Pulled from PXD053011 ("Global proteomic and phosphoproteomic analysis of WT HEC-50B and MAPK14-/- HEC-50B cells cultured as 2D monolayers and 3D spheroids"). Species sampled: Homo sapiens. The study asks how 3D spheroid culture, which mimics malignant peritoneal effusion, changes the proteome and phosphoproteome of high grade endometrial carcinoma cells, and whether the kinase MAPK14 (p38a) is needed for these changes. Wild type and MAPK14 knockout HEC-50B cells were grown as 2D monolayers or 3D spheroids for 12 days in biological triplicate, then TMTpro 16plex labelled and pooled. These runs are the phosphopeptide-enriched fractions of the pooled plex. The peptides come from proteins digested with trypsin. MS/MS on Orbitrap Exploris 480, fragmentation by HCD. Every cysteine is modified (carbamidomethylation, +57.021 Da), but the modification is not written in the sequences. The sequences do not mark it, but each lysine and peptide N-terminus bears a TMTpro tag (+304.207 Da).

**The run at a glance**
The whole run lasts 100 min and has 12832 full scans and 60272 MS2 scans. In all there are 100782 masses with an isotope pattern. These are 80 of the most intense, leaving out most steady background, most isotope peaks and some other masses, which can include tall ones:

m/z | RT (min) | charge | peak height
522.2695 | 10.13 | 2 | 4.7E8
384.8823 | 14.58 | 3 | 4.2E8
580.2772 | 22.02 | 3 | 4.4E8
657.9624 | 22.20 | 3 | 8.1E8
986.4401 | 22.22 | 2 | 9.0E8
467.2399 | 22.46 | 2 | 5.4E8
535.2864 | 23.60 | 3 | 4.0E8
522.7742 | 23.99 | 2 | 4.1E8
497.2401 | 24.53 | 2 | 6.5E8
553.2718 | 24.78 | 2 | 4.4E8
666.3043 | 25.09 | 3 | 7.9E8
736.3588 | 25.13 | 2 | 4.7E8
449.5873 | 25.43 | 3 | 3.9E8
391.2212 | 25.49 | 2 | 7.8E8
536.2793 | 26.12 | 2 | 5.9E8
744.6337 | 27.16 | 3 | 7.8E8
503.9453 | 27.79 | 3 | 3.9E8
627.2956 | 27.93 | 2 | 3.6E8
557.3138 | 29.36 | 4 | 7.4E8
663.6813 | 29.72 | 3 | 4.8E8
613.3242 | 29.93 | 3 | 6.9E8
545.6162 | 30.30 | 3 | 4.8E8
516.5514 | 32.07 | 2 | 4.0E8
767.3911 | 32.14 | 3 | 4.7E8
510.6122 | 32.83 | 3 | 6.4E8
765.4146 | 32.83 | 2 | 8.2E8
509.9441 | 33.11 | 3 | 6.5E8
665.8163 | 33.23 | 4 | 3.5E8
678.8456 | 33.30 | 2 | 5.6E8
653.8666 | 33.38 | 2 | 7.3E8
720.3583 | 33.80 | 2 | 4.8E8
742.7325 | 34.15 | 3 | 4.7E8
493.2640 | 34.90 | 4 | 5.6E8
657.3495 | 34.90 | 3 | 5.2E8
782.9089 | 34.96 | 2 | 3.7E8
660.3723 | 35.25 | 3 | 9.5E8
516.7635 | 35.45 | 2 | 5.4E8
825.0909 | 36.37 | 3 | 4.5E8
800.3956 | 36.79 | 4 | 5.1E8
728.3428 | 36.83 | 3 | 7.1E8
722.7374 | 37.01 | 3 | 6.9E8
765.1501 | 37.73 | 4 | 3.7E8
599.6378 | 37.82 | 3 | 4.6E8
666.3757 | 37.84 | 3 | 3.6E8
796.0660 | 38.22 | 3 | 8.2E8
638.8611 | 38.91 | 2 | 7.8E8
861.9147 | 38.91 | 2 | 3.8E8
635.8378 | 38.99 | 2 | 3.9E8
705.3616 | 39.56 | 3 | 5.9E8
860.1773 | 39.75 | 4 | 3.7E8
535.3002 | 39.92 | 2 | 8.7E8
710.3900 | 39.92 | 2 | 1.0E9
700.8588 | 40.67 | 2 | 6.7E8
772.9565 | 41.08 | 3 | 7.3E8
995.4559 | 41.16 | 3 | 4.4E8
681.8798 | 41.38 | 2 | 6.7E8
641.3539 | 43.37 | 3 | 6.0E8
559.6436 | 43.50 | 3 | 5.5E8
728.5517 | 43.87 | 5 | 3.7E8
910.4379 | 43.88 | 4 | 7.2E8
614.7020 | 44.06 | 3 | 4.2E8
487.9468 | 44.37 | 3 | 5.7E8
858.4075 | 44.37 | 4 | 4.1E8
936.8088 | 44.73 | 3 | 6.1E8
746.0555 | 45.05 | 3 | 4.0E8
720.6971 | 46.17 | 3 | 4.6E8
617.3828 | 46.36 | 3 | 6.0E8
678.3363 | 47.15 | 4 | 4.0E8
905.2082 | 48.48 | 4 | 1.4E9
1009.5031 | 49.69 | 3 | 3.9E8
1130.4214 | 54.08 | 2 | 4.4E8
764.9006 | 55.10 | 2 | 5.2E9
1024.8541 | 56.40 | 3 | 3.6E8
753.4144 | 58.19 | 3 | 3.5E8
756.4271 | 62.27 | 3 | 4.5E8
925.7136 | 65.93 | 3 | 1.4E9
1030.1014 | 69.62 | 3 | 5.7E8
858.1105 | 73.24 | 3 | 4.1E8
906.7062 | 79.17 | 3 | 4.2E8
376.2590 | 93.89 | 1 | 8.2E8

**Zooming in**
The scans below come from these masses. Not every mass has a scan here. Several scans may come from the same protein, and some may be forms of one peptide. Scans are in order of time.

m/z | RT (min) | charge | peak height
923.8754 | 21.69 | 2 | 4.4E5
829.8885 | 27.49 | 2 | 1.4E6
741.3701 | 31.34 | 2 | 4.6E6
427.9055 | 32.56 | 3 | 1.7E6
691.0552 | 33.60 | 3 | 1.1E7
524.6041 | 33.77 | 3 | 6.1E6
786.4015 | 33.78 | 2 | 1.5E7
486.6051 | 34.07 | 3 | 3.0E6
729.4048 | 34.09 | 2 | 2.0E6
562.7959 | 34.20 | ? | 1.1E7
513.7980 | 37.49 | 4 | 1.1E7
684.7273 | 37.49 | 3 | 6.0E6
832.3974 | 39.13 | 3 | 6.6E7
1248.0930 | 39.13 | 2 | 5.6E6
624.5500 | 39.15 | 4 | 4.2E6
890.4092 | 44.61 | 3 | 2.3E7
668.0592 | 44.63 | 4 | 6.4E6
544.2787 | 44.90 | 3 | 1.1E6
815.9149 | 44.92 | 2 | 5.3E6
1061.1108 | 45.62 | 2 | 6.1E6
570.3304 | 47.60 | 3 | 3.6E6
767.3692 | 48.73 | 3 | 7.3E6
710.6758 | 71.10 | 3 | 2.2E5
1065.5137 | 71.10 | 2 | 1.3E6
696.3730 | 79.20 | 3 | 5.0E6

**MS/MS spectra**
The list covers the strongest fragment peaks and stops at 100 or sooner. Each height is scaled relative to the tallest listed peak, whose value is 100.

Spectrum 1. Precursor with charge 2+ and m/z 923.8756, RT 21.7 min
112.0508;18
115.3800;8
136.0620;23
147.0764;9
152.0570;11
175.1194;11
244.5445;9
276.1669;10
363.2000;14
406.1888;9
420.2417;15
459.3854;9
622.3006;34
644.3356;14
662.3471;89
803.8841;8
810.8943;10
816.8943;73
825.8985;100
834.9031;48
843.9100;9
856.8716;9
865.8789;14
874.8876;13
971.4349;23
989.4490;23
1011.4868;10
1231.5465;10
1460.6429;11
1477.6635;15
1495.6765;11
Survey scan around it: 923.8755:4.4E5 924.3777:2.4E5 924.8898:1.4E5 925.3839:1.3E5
Fragment annotation: y6+ = 662.35 | b3+ = 622.30 | b1+ = 420.24 | y6-H2O+ = 644.34 | y3+ = 363.20 | precursor-H3PO4++ = 874.89 | y1+ = 175.12 | y2+ = 276.17
Candidate sequences:
1) DSDAGS(+79.97)ST(+79.97)PTTSTR, 45%
2) DSDAGSS(+79.97)T(+79.97)PTTSTR, 25%
3) DSDAGS(+79.97)S(+79.97)TPTTSTR, 10%

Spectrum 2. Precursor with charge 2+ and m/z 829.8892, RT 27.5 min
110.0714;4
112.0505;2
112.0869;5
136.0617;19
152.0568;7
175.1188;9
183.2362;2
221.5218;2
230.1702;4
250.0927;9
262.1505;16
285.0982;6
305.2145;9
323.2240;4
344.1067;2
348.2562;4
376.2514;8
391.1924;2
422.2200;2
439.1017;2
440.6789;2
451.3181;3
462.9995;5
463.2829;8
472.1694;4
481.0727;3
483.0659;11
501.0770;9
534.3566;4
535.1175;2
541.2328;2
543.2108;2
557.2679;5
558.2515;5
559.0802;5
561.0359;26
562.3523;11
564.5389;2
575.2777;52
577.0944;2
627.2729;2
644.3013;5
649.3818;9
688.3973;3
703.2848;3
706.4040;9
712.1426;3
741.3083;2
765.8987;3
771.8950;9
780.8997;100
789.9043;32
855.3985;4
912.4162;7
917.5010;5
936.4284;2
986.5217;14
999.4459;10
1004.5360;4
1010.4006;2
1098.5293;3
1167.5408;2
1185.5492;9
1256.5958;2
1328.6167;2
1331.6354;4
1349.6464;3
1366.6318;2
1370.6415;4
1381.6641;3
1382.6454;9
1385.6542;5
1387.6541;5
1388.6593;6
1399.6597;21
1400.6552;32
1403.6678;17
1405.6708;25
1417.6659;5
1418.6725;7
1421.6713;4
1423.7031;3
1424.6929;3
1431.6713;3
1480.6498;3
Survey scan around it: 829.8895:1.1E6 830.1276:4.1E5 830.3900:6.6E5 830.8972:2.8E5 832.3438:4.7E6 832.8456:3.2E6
Fragment annotation: precursor-H3PO4++ = 780.90 | y5+ = 575.28 | y2+ = 262.15 | b8-H3PO4+ = 986.52 | b3+ = 562.35 | y10-H3PO4+ = 999.45 | y1+ = 175.12 | y12-H3PO4+ = 1185.55 | b5+ = 706.40 | b4+ = 649.38 | cleaved tag = 305.21 | b1+ = 376.25 | b2+ = 463.28 | y9-H3PO4+ = 912.42 | b7+ = 917.50 | y5-H2O+ = 557.27 | y5-NH3+ = 558.25 | y6-H3PO4+ = 644.30 | immonium R-NH3 = 112.09 | a3+ = 534.36 | y8-H3PO4+ = 855.40 | a1+ = 348.26 | b5-H2O+ = 688.40 | y3+ = 391.19 | y9+ = 1010.40
Candidate sequences:
1) ASVSGPNS(+79.97)PSESR, 98%

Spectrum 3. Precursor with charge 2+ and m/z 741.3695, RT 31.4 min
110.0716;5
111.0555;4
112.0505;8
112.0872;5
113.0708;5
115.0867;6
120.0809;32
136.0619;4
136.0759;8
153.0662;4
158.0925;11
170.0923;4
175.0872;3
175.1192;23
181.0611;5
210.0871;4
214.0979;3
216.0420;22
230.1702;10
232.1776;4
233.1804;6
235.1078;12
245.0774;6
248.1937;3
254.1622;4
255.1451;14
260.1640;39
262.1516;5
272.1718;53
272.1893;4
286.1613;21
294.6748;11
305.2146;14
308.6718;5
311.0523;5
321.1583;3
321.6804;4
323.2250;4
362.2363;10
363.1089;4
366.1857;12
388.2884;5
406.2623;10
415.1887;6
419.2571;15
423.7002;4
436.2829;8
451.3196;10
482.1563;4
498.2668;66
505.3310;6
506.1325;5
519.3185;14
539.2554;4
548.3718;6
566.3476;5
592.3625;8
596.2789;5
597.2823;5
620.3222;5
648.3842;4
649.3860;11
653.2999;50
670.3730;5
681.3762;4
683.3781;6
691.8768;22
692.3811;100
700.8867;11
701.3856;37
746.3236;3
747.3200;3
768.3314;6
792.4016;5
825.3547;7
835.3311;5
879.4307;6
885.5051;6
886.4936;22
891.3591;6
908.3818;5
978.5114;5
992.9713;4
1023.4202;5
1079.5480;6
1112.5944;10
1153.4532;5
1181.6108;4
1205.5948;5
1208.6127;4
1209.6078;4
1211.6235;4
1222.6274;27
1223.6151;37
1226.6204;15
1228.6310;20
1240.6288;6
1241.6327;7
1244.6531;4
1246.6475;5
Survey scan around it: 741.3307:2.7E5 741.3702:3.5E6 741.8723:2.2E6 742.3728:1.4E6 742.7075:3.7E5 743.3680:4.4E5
Fragment annotation: precursor-H3PO4++ = 692.38 | y4+ = 498.27 | y2+ = 272.17 | y1+ = 175.12 | b7-H3PO4+ = 886.49 | cleaved tag = 305.21 | y2-NH3+ = 255.15 | y1-NH3+ = 158.09 | b4+ = 649.39 | b1+ = 406.26 | b9-H3PO4+ = 1112.59 | b3+ = 592.36 | y9-H3PO4+ = 879.43 | b2+ = 505.33 | y8-H3PO4+ = 792.40 | immonium R-NH3 = 112.09 | y2-H2O+ = 254.16
Candidate sequences:
1) TVSGPGT(+79.97)PEPR, 99%

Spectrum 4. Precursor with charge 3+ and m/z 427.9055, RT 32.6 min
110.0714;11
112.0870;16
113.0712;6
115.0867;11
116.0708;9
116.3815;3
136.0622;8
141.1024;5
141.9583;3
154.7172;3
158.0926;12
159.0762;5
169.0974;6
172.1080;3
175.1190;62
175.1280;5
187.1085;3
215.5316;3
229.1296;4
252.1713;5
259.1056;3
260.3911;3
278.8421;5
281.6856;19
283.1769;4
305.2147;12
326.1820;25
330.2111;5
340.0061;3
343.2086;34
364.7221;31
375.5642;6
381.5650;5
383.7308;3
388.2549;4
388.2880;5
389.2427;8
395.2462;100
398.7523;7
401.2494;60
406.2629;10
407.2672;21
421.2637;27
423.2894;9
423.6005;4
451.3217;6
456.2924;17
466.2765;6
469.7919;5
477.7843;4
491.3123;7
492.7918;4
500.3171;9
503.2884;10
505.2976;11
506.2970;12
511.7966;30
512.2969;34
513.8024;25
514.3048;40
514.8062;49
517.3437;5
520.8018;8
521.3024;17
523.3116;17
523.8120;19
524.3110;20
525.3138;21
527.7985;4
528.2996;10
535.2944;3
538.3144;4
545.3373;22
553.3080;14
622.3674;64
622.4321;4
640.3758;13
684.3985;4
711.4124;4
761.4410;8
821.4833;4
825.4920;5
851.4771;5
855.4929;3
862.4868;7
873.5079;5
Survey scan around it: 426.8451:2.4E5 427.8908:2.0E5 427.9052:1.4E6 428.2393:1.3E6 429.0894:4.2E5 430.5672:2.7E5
Fragment annotation: precursor-H3PO4+++ = 395.25 | y6-H3PO4+ = 622.37 | y1+ = 175.12 | y3+ = 343.21 | b4-H3PO4++ = 364.72 | b5-H3PO4++ = 421.26 | y3-NH3+ = 326.18 | b2-NH3+ = 545.34 | y5-H3PO4+ = 525.31 | b2++ = 281.69 | y4+ = 456.29 | immonium R-NH3 = 112.09 | y1-NH3+ = 158.09 | cleaved tag = 305.21 | b1+ = 406.26 | int PA = 169.10 | int PA-CO = 141.10 | b3++ = 330.21 | b6-H3PO4++ = 469.79 | y2-NH3+ = 229.13 | y3++ = 172.11
Candidate sequences:
1) TRPS(+79.97)LPAR, 99%

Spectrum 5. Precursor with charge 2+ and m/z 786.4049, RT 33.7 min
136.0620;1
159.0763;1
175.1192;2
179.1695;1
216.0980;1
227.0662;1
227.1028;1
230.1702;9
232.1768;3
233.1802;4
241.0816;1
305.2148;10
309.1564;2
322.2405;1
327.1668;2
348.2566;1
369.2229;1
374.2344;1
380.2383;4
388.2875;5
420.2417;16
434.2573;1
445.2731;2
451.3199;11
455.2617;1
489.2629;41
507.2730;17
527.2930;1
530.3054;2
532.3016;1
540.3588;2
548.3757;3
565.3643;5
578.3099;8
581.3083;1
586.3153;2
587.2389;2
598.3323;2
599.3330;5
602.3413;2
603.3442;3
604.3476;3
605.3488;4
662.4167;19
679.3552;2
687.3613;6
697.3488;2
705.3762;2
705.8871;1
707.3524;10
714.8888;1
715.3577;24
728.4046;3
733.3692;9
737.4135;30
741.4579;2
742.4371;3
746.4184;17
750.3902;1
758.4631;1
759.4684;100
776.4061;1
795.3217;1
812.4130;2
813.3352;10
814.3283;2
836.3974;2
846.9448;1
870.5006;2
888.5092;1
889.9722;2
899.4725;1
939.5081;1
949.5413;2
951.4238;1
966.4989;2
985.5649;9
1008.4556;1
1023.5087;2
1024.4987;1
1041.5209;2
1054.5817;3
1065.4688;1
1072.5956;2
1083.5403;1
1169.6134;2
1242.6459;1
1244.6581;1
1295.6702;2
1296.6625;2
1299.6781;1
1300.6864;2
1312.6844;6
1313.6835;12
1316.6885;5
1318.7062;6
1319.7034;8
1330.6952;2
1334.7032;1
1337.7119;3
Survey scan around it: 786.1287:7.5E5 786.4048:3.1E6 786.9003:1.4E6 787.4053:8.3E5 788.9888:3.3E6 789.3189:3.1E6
Fragment annotation: y4+ = 759.47 | b2-H3PO4+ = 489.26 | precursor-H3PO4++ = 737.41 | b4-H3PO4+ = 715.36 | y3+ = 662.42 | b1+ = 420.24 | y1+ = 451.32 | cleaved tag = 305.21 | b4+ = 813.34 | y6+ = 985.56 | y2+ = 565.36 | y4++ = 380.24 | y4-NH3+ = 742.44 | y7-H3PO4+ = 1054.58 | y5-H2O+ = 870.50 | y4-H2O+ = 741.46 | b3-H3PO4+ = 586.32 | b7-H3PO4+ = 1023.51 | b5-H3PO4+ = 812.41 | int PPN = 309.16 | b2+ = 587.24 | int PE = 227.10 | y5+ = 888.51 | b4-H2O+ = 795.32
Candidate sequences:
1) DS(+79.97)PEPPNK, 99%

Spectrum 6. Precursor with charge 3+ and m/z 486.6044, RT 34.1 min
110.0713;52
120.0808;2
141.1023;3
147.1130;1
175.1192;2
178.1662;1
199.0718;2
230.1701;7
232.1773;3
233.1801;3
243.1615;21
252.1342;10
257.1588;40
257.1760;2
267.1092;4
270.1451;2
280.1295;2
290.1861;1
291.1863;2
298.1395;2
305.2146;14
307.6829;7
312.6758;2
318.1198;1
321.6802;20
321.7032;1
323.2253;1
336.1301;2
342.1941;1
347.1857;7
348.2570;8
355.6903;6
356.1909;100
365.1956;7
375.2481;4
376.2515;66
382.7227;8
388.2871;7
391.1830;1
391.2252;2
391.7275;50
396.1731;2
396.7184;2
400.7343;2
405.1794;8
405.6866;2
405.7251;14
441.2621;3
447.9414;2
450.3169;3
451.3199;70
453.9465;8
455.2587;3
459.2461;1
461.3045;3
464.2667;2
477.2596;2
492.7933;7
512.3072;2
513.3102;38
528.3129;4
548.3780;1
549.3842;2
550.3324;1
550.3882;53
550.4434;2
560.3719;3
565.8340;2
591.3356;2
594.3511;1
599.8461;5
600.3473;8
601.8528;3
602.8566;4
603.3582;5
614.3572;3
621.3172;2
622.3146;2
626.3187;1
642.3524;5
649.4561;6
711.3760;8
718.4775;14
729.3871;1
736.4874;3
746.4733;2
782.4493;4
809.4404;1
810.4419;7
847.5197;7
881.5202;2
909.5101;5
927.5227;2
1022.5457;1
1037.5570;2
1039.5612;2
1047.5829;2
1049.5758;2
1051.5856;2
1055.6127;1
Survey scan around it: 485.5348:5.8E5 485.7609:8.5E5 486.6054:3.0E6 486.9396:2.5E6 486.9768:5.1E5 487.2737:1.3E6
Fragment annotation: b4-H3PO4++ = 356.19 | y1+ = 451.32 | b1+ = 376.25 | y2+ = 550.39 | immonium H = 110.07 | b2++ = 257.16 | b2+ = 513.31 | b3++ = 321.68 | cleaved tag = 305.21 | b5-H3PO4++ = 405.73 | y4-H3PO4+ = 718.48 | precursor-H3PO4+++ = 453.95 | b4-H3PO4+ = 711.38 | a1+ = 348.26 | b4++ = 405.18 | y6-H3PO4++ = 492.79 | b5-H3PO4+ = 810.44 | y5-H3PO4+ = 847.52 | y3+ = 649.46 | b6-H3PO4+ = 909.51 | b3+ = 642.35 | int HE = 267.11 | a3+ = 614.36 | b6-H3PO4++ = 455.26 | b3-H2O++ = 312.68 | b4-H2O++ = 396.17
Candidate sequences:
1) AHES(+79.97)VVK, 99%

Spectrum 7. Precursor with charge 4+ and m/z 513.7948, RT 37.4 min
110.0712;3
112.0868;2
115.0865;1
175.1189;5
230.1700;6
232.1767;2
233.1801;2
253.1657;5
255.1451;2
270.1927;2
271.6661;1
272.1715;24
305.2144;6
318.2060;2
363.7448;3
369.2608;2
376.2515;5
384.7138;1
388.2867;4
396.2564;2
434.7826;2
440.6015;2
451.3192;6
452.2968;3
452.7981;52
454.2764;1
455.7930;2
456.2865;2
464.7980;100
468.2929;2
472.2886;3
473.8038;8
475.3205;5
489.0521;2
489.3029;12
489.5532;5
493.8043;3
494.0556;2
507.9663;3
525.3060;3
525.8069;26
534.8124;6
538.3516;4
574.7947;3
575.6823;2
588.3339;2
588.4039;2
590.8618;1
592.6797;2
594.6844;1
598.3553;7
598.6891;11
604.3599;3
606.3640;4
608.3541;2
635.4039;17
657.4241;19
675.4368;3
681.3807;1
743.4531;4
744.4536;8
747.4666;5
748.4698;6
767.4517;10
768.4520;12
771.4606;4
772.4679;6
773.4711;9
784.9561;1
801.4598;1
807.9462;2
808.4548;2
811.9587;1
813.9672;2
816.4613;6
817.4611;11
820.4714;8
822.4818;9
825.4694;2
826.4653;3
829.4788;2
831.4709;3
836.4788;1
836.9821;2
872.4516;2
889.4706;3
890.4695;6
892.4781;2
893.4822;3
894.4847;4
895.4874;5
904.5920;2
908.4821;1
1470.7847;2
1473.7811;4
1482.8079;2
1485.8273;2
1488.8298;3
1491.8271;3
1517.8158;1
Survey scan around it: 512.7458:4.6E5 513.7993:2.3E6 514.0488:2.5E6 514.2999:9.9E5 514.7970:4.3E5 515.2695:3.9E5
Fragment annotation: y5++ = 452.80 | b4-H3PO4++ = 525.81 | y3+ = 635.40 | precursor-H3PO4++++ = 489.30 | cleaved tag = 305.21 | y1+ = 451.32 | precursor-H3PO4++++ 13C = 489.55 | y2+ = 538.35 | b4++ = 574.79 | b3-H3PO4++ = 468.29 | y4++ = 396.26 | immonium R-NH3 = 112.09 | y3++ = 318.21 | b1++ = 369.26 | y5+ = 904.59 | int IRPS = 454.28
Candidate sequences:
1) KES(+79.97)DIRPSK, 90%

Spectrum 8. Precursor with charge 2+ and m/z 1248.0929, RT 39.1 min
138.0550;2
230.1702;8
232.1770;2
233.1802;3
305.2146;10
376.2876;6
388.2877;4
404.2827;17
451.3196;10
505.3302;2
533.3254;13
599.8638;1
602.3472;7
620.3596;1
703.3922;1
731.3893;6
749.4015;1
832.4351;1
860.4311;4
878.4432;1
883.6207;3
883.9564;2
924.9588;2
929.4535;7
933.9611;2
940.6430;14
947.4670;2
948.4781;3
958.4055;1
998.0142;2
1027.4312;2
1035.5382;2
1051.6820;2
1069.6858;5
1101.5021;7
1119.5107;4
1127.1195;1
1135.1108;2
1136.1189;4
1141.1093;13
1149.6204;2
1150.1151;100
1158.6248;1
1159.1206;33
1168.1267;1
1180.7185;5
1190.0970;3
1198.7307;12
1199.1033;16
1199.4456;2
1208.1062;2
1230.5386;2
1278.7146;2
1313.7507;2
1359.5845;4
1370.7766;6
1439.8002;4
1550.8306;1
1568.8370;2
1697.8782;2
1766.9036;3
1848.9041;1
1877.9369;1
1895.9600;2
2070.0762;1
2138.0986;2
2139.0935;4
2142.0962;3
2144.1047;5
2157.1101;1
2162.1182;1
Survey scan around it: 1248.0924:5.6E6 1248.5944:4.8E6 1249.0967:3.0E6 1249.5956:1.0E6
Fragment annotation: b1+ = 404.28 | precursor-H3PO4++ = 1199.10 | y3+ = 940.64 | b2+ = 533.33 | y5+ = 1198.73 | cleaved tag = 305.21 | y1+ = 451.32 | b3-H3PO4+ = 602.35 | a1+ = 376.29 | y7+ = 1370.78 | b4-H3PO4+ = 731.39 | y5-H2O+ = 1180.72 | y4+ = 1069.69 | b5-H3PO4+ = 860.43 | y8-H3PO4+ = 1439.80 | y2+ = 883.62 | y9-H3PO4+ = 1568.84 | a2+ = 505.33 | y4-H2O+ = 1051.68 | b6-H3PO4+ = 1027.43 | y6+ = 1313.75 | y10-H3PO4+ = 1697.88 | b5+ = 958.41
Candidate sequences:
1) VES(+79.97)EES(+79.97)GDEEGKK, 99%

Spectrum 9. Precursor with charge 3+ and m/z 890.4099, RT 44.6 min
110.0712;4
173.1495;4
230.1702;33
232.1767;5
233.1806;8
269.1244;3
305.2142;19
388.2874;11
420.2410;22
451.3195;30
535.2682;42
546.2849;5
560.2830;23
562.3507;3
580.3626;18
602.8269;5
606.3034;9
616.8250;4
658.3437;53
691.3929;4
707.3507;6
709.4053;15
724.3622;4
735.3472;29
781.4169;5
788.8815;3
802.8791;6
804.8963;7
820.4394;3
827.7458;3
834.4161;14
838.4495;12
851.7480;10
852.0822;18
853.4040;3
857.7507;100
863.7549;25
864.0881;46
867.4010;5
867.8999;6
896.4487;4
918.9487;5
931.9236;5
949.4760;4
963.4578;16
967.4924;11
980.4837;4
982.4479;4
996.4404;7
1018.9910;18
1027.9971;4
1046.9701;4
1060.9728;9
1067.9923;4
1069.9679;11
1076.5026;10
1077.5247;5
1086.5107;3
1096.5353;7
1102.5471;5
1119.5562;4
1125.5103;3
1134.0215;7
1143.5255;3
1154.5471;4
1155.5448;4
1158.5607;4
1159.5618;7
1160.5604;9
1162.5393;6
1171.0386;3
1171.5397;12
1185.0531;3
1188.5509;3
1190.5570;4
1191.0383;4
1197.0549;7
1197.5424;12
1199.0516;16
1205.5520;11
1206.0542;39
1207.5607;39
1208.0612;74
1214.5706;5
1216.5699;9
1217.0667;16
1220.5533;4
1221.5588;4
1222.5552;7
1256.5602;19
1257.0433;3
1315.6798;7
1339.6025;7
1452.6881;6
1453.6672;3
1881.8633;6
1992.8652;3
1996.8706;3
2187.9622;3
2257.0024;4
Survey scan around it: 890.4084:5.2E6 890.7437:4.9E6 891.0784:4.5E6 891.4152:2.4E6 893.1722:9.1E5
Fragment annotation: precursor-H3PO4+++ = 857.75 | b9-H3PO4++ = 658.34 | b2+ = 535.27 | y1+ = 451.32 | b4+ = 735.35 | b7++ = 560.28 | b1+ = 420.24 | y7+ = 1256.56 | cleaved tag = 305.21 | y2+ = 580.36 | y14-H3PO4++ = 1018.99 | b6+ = 963.46 | y3+ = 709.41 | b5+ = 834.42 | y4+ = 838.45 | y5+ = 967.49 | y15-H3PO4++ = 1076.50 | b15-H3PO4++ = 1060.97 | b3+ = 606.30 | b14-H3PO4++ = 996.44 | y10-H3PO4++ = 804.90 | b9-H3PO4+ = 1315.68 | y6+ = 1096.54 | y8-H3PO4+ = 1339.60 | y9-H3PO4+ = 1452.69 | b11-H3PO4++ = 802.88 | b12-H3PO4++ 13C = 867.90 | a4+ = 707.35 | y12-H3PO4++ = 918.95 | b13-H3PO4++ = 931.92 | b12-H3PO4++ = 867.40 | b8++ = 616.83 | y3-H2O+ = 691.39 | y5-H2O+ = 949.48 | b7+ = 1119.56 | y2-H2O+ = 562.35 | y4-H2O+ = 820.44
Candidate sequences:
1) DDAEVERLT(+79.97)CEEEEEK, 99%

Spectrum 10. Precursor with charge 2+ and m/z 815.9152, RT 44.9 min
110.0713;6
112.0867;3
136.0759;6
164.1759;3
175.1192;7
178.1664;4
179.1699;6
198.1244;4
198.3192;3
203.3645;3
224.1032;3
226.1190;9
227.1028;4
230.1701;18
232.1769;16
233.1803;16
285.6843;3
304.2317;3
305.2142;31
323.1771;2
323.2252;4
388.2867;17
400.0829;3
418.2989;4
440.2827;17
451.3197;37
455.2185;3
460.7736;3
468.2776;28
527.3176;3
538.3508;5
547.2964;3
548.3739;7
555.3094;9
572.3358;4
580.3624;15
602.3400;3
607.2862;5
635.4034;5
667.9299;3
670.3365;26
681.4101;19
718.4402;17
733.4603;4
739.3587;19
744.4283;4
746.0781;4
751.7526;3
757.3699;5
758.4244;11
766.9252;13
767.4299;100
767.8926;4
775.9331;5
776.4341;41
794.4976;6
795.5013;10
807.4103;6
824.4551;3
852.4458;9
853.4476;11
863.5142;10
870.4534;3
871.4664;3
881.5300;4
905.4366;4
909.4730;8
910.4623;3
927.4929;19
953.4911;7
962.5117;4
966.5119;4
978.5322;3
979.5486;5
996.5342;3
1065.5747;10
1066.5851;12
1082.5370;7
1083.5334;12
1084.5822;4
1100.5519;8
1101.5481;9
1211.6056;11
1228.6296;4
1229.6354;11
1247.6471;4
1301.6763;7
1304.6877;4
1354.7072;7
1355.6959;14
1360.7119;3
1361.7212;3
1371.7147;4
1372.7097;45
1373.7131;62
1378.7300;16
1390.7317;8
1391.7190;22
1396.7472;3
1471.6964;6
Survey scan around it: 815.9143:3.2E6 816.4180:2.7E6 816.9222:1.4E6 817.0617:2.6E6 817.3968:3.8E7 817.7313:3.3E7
Fragment annotation: y1+ = 451.32 | cleaved tag = 305.21 | b1+ = 468.28 | b3+ = 670.34 | b4-H3PO4+ = 739.36 | y3+ = 681.41 | a1+ = 440.28 | y2+ = 580.36 | precursor-H3PO4++ = 766.93 | y7-H3PO4+ 13C = 1066.59 | y7-H3PO4+ = 1065.57 | y5-H3PO4+ = 863.51 | b5-H3PO4+ = 852.45 | b2+ = 555.31 | b7-H3PO4+ = 1082.54 | b6-H3PO4+ = 953.49 | y4+ = 794.50 | immonium Y = 136.08 | a2+ = 527.32
Candidate sequences:
1) YSDS(+79.97)LTEK, 98%

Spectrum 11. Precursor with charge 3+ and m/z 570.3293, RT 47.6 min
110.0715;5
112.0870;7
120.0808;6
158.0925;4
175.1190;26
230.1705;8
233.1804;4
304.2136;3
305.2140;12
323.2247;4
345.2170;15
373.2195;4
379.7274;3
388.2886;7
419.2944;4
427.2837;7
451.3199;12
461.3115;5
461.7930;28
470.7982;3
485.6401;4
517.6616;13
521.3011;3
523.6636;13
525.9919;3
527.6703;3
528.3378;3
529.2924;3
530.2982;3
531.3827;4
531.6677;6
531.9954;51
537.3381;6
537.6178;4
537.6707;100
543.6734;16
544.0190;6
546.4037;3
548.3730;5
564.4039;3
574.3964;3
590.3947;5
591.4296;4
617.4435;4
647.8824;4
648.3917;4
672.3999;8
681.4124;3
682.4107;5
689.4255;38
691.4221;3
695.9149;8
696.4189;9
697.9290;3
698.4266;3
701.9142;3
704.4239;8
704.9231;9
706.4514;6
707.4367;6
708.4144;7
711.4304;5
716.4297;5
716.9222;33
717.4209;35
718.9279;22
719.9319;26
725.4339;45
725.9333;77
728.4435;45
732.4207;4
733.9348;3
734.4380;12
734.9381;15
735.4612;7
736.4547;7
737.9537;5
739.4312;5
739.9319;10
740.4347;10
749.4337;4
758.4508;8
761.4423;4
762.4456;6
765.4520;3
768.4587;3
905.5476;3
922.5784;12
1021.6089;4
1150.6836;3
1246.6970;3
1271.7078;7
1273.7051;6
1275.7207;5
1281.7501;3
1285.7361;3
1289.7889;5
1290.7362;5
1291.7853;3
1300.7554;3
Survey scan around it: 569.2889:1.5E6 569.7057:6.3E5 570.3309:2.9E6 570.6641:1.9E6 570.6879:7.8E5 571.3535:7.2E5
Fragment annotation: precursor-H3PO4+++ = 537.67 | b3+ = 689.43 | y5-H3PO4++ = 461.79 | y1+ = 175.12 | b3++ = 345.22 | y5-H3PO4+ = 922.58 | cleaved tag = 305.21 | b4-H3PO4+ = 758.45 | b3-NH3+ = 672.40 | immonium R-NH3 = 112.09 | y4++ = 427.28 | immonium F = 120.08 | b1+ = 461.31 | y2-NH3+ = 590.39 | y1-NH3+ = 158.09 | y7-H3PO4+ = 1150.68 | b2+ = 574.40 | y2++ = 304.21 | b4-H3PO4++ = 379.73 | a2+ = 546.40
Candidate sequences:
1) RIDS(+79.97)FVKR, 99%

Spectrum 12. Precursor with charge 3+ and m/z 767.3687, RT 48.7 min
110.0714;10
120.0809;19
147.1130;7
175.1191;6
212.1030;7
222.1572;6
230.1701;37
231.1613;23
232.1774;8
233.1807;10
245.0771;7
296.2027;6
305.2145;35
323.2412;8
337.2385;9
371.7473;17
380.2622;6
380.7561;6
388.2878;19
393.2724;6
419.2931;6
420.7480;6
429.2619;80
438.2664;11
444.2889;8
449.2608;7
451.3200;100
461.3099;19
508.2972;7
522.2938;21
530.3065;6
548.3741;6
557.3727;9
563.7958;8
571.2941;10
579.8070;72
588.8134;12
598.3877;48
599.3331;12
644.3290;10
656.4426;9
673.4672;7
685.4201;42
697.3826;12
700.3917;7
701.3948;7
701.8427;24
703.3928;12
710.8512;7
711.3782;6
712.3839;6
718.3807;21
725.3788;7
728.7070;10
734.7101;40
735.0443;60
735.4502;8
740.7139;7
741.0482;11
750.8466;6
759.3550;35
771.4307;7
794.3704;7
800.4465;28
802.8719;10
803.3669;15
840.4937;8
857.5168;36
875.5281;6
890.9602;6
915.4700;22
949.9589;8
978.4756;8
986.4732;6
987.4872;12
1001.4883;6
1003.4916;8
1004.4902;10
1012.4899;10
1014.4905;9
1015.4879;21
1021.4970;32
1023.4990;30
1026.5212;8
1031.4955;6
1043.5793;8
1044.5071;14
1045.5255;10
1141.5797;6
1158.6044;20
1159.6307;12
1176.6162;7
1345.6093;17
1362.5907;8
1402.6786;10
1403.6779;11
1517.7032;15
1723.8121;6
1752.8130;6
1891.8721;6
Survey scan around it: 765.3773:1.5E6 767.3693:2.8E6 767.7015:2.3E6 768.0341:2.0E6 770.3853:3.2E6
Fragment annotation: y1+ = 451.32 | b5-H3PO4++ = 429.26 | b8-H3PO4++ = 579.81 | precursor-H3PO4+++ 13C = 735.04 | y2+ = 598.39 | y3+ = 685.42 | precursor-H3PO4+++ = 734.71 | b5-H3PO4+ = 857.52 | b11-H3PO4++ = 759.36 | cleaved tag = 305.21 | y4+ = 800.45 | b10-H3PO4++ = 701.84 | b1++ = 231.16 | y5+ = 915.47 | b7-H3PO4++ = 522.29 | b8-H3PO4+ = 1158.60 | immonium F = 120.08 | y9+ = 1345.61 | b4-H3PO4++ = 371.75 | b12-H3PO4++ 13C = 803.37 | b11-H3PO4+ = 1517.70 | y6+ = 1044.51 | b10-H3PO4+ 13C = 1403.68 | b12-H3PO4++ = 802.87 | b9-H3PO4++ = 644.33 | b10-H3PO4+ = 1402.68 | b3++ = 337.24 | b3-NH3+ = 656.44 | b2-NH3+ = 557.37 | b7-H3PO4+ = 1043.58 | int ED = 245.08 | b3+ = 673.47
Candidate sequences:
1) RIVS(+79.97)DGEDEDDSFK, 99%

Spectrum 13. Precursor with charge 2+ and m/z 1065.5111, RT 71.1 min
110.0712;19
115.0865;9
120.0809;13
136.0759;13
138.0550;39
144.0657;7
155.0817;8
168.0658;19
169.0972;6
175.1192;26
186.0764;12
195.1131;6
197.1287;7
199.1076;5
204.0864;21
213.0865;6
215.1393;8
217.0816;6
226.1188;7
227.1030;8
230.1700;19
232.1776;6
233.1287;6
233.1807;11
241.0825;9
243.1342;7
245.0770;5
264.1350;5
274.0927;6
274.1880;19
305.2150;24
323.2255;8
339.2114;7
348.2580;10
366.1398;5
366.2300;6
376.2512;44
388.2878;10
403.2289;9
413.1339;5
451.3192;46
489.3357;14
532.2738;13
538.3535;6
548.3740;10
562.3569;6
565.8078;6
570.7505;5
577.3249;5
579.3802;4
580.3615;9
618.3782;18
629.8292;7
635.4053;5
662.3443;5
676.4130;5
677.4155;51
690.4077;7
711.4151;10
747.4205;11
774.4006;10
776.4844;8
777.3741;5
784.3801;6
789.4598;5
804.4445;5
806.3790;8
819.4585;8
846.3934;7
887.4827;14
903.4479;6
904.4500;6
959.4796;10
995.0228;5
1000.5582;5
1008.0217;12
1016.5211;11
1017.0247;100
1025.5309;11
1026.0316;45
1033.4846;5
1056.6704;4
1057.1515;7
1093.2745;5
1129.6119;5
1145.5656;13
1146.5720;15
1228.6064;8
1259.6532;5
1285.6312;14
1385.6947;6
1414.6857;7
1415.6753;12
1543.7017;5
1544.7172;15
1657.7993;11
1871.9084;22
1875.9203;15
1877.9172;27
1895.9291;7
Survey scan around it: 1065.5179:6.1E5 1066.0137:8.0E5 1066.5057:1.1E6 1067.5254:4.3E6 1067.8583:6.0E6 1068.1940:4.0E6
Fragment annotation: b1+ = 376.25 | y1+ = 175.12 | cleaved tag = 305.22 | y2+ = 274.19 | b3+ = 618.38 | y9+ 13C = 1146.57 | y11-H3PO4+ = 1285.63 | b2+ = 489.34 | b6-H3PO4+ = 887.48 | y4+ = 532.27 | y9+ = 1145.57 | precursor-H3PO4++ = 1016.52 | b4+ = 747.42 | a1+ = 348.26 | y6+ = 774.40 | y3+ = 403.23 | y10-H3PO4+ = 1228.61 | y7+ 13C = 904.45 | y7+ = 903.45 | b5+ = 804.44 | y13-H3PO4+ = 1543.70 | b8-H3PO4+ = 1129.61 | b7-H3PO4+ = 1000.56
Candidate sequences:
1) AIEEGT(+79.97)LEEIEEEVR, 99%

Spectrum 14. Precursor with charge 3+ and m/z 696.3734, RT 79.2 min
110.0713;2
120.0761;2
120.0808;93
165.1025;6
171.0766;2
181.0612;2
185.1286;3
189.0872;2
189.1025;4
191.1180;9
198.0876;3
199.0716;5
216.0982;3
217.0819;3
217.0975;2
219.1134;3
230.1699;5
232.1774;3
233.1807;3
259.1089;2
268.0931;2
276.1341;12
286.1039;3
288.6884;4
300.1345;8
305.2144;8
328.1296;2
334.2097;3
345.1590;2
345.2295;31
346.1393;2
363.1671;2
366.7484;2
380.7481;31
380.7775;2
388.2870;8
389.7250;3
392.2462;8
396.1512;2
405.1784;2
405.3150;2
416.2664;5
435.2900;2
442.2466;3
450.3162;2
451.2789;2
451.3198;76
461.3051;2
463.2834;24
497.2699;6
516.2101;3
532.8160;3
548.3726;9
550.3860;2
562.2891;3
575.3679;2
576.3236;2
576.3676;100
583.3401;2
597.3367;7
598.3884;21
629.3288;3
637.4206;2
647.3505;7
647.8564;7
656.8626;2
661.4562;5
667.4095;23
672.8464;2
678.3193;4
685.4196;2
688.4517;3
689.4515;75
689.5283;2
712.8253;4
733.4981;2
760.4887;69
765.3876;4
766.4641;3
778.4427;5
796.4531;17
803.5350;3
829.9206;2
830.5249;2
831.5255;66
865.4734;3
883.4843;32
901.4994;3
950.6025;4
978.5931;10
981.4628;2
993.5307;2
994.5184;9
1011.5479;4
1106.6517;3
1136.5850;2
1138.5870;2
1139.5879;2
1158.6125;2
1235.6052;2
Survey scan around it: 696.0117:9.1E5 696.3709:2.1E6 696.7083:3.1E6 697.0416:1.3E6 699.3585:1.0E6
Fragment annotation: b3+ = 576.37 | immonium F = 120.08 | y1+ = 451.32 | b4+ = 689.45 | b5+ = 760.49 | b6+ = 831.53 | y5-H3PO4+ = 883.48 | b2+ = 463.28 | y3-H3PO4+ = 667.41 | y2+ = 598.39 | y4-H3PO4+ = 796.45 | int FQ = 276.13 | b7+ = 978.59 | a3+ = 548.37 | int AF-CO = 191.12 | cleaved tag = 305.21 | b1+ = 392.25 | a4+ = 661.46 | int SE-H2O = 199.07 | y3+ = 765.39 | y6-H3PO4+ = 1011.55 | a7+ = 950.60 | y3-H3PO4++ = 334.21 | int QS = 216.10 | int QS-H2O = 198.09 | a6+ = 803.54 | int AF = 219.11 | int SE = 217.08 | y5-H3PO4++ = 442.25 | b8+ = 1106.65 | int AL = 185.13 | a2+ = 435.29 | y5+ = 981.46 | y7-H3PO4+ = 1158.61 | int SE-CO = 189.09 | int FQS = 363.17
Candidate sequences:
1) SALLAAFQSES(+79.97)FK, 99%

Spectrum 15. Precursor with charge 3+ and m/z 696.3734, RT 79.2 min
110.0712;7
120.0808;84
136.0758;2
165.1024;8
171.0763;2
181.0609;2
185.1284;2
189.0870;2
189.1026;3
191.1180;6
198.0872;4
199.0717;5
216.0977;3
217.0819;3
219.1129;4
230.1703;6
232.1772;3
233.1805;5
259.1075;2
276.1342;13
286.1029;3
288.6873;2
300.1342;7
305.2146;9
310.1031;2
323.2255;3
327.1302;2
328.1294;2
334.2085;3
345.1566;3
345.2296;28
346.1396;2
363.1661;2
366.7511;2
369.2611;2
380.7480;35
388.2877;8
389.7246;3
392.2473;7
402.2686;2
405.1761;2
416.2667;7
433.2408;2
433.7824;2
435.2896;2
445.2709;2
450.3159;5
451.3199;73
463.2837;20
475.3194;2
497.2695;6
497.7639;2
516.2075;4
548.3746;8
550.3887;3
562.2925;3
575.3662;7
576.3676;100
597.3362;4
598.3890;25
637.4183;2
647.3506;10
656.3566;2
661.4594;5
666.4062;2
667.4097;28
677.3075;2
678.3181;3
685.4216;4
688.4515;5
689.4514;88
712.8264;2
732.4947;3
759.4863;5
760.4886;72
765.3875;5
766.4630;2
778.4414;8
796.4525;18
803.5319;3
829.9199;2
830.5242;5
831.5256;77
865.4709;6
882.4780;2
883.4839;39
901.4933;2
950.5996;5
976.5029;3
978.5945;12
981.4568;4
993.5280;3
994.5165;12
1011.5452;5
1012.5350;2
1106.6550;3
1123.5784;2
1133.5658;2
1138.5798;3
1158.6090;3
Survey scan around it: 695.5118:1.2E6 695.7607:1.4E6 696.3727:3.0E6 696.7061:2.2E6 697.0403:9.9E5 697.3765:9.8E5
The same precursor as scan 14 and at about the same time. The peaks in common include scan 14's b5+, b6+, b7+, b8+, y1+, y2+, y3+ and y5+.
Fragment annotation: b3+ = 576.37 | b4+ = 689.45 | immonium F = 120.08 | b6+ = 831.53 | y1+ = 451.32 | b5+ = 760.49 | y5-H3PO4+ = 883.48 | y3-H3PO4+ = 667.41 | y2+ = 598.39 | b2+ = 463.28 | y4-H3PO4+ = 796.45 | int FQ = 276.13 | b7+ = 978.59 | cleaved tag = 305.21 | a3+ = 548.37 | b1+ = 392.25 | int AF-CO = 191.12 | y3+ = 765.39 | a7+ = 950.60 | y6-H3PO4+ = 1011.55 | a4+ = 661.46 | int SE-H2O = 199.07 | int AF = 219.11 | int QS-H2O = 198.09 | y5+ = 981.46 | a6+ = 803.53 | int FQS-H2O = 345.16 | int SE = 217.08 | a5+ = 732.49 | int QS = 216.10 | y7-H3PO4+ = 1158.61 | b8+ = 1106.66 | y3-H3PO4++ = 334.21 | int AL = 185.13 | int SE-CO = 189.09 | a2+ = 435.29 | b2-H2O+ = 445.27 | int FQS = 363.17
Candidate sequences:
1) SALLAAFQSES(+79.97)FK, 99%

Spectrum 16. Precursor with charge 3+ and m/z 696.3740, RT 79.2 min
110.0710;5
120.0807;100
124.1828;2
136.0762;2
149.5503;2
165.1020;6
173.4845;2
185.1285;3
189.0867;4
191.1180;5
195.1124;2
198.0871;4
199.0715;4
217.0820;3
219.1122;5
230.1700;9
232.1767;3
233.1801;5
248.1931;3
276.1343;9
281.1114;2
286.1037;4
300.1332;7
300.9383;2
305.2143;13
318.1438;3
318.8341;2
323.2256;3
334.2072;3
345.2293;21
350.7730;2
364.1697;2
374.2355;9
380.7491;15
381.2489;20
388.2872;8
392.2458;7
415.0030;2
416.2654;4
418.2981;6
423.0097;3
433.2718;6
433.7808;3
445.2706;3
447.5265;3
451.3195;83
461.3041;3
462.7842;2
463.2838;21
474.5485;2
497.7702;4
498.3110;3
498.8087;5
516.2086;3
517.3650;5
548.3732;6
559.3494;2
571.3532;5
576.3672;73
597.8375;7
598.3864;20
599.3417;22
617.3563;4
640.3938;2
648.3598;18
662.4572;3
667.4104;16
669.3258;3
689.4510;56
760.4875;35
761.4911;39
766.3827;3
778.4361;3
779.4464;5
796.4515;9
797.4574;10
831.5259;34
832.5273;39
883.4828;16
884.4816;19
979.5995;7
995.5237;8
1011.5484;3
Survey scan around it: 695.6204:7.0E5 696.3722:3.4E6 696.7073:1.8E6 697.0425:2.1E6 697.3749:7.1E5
Same precursor as scan 14 and at about the same time. Shared peaks include scan 14's b1+, b2+, b3+, b4+, b5+, b6+, y1+ and y2+.
Fragment annotation: immonium F = 120.08 | y1+ = 451.32 | b3+ = 576.37 | b4+ = 689.45 | b5+ = 760.49 | b6+ = 831.53 | b2+ = 463.28 | y2+ = 598.39 | y3-H3PO4+ = 667.41 | y5-H3PO4+ = 883.48 | cleaved tag = 305.21 | int FQ = 276.13 | y4-H3PO4+ = 796.45 | b1+ = 392.25 | a3+ = 548.37 | int AF-CO = 191.12 | int AF = 219.11 | int SE-H2O = 199.07 | int SE-CO = 189.09 | int SE = 217.08 | int AL = 185.13 | b2-H2O+ = 445.27 | y6-H3PO4+ = 1011.55 | y3-H3PO4++ = 334.21
Candidate sequences:
1) SALLAAFQSES(+79.97)FK, 98%

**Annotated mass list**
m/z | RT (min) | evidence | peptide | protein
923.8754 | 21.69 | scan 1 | DSDAGS(+79.97)ST(+79.97)PTTSTR (only a guess) | SMARCA4, if the peptide is right
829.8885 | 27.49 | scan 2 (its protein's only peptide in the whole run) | ASVSGPNS(+79.97)PSESR | MID2 (rests on one peptide)
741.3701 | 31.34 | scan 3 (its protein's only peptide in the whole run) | TVSGPGT(+79.97)PEPR | UNC45A (rests on one peptide)
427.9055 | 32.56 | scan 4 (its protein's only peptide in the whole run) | TRPS(+79.97)LPAR | CEP68 (rests on one peptide)
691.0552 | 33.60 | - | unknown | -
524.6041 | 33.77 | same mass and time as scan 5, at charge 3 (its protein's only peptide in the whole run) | DS(+79.97)PEPPNK | INTS13 (rests on one peptide)
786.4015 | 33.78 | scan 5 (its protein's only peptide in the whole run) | DS(+79.97)PEPPNK | INTS13 (rests on one peptide)
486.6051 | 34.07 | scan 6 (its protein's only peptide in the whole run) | AHES(+79.97)VVK | COX4I1 (rests on one peptide)
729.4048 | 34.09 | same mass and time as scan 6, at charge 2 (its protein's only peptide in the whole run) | AHES(+79.97)VVK | COX4I1 (rests on one peptide)
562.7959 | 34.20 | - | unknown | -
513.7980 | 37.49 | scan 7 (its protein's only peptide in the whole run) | KES(+79.97)DIRPSK | MICAL2 (rests on one peptide)
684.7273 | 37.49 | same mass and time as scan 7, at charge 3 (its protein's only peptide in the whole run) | KES(+79.97)DIRPSK | MICAL2 (rests on one peptide)
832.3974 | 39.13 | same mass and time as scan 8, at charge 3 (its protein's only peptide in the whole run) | VES(+79.97)EES(+79.97)GDEEGKK | PPP1R7 (rests on one peptide)
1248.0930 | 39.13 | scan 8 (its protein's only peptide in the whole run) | VES(+79.97)EES(+79.97)GDEEGKK | PPP1R7 (rests on one peptide)
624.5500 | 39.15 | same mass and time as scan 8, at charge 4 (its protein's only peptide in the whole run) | VES(+79.97)EES(+79.97)GDEEGKK | PPP1R7 (rests on one peptide)
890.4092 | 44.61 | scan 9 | DDAEVERLT(+79.97)CEEEEEK | SMARCA4 (or a close relative)
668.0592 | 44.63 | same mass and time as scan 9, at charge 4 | DDAEVERLT(+79.97)CEEEEEK | SMARCA4 (or a close relative)
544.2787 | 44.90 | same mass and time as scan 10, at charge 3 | YSDS(+79.97)LTEK | SMARCA4
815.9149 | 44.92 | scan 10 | YSDS(+79.97)LTEK | SMARCA4
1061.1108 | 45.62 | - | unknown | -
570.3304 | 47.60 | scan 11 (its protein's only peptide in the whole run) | RIDS(+79.97)FVKR | RHBDF1 (rests on one peptide)
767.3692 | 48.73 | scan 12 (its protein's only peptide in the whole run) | RIVS(+79.97)DGEDEDDSFK | ERCC6L (rests on one peptide)
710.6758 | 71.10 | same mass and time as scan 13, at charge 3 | AIEEGT(+79.97)LEEIEEEVR | SMARCA4
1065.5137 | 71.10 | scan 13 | AIEEGT(+79.97)LEEIEEEVR | SMARCA4
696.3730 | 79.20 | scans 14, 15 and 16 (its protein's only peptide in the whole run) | SALLAAFQSES(+79.97)FK | DOP1B (rests on one peptide)

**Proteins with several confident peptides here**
- Scans 9, 10 and 13: 3 peptides of SWI/SNF-related matrix-associated actin-dependent regulator of chromatin subfamily A member 4 (SMARCA4, P51532). These scans cover residues 1350-1365, 1379-1386 and 1391-1405 of its 1647 residues. 1 of the peptides could also come from a close relative. Scan 1 may belong here too.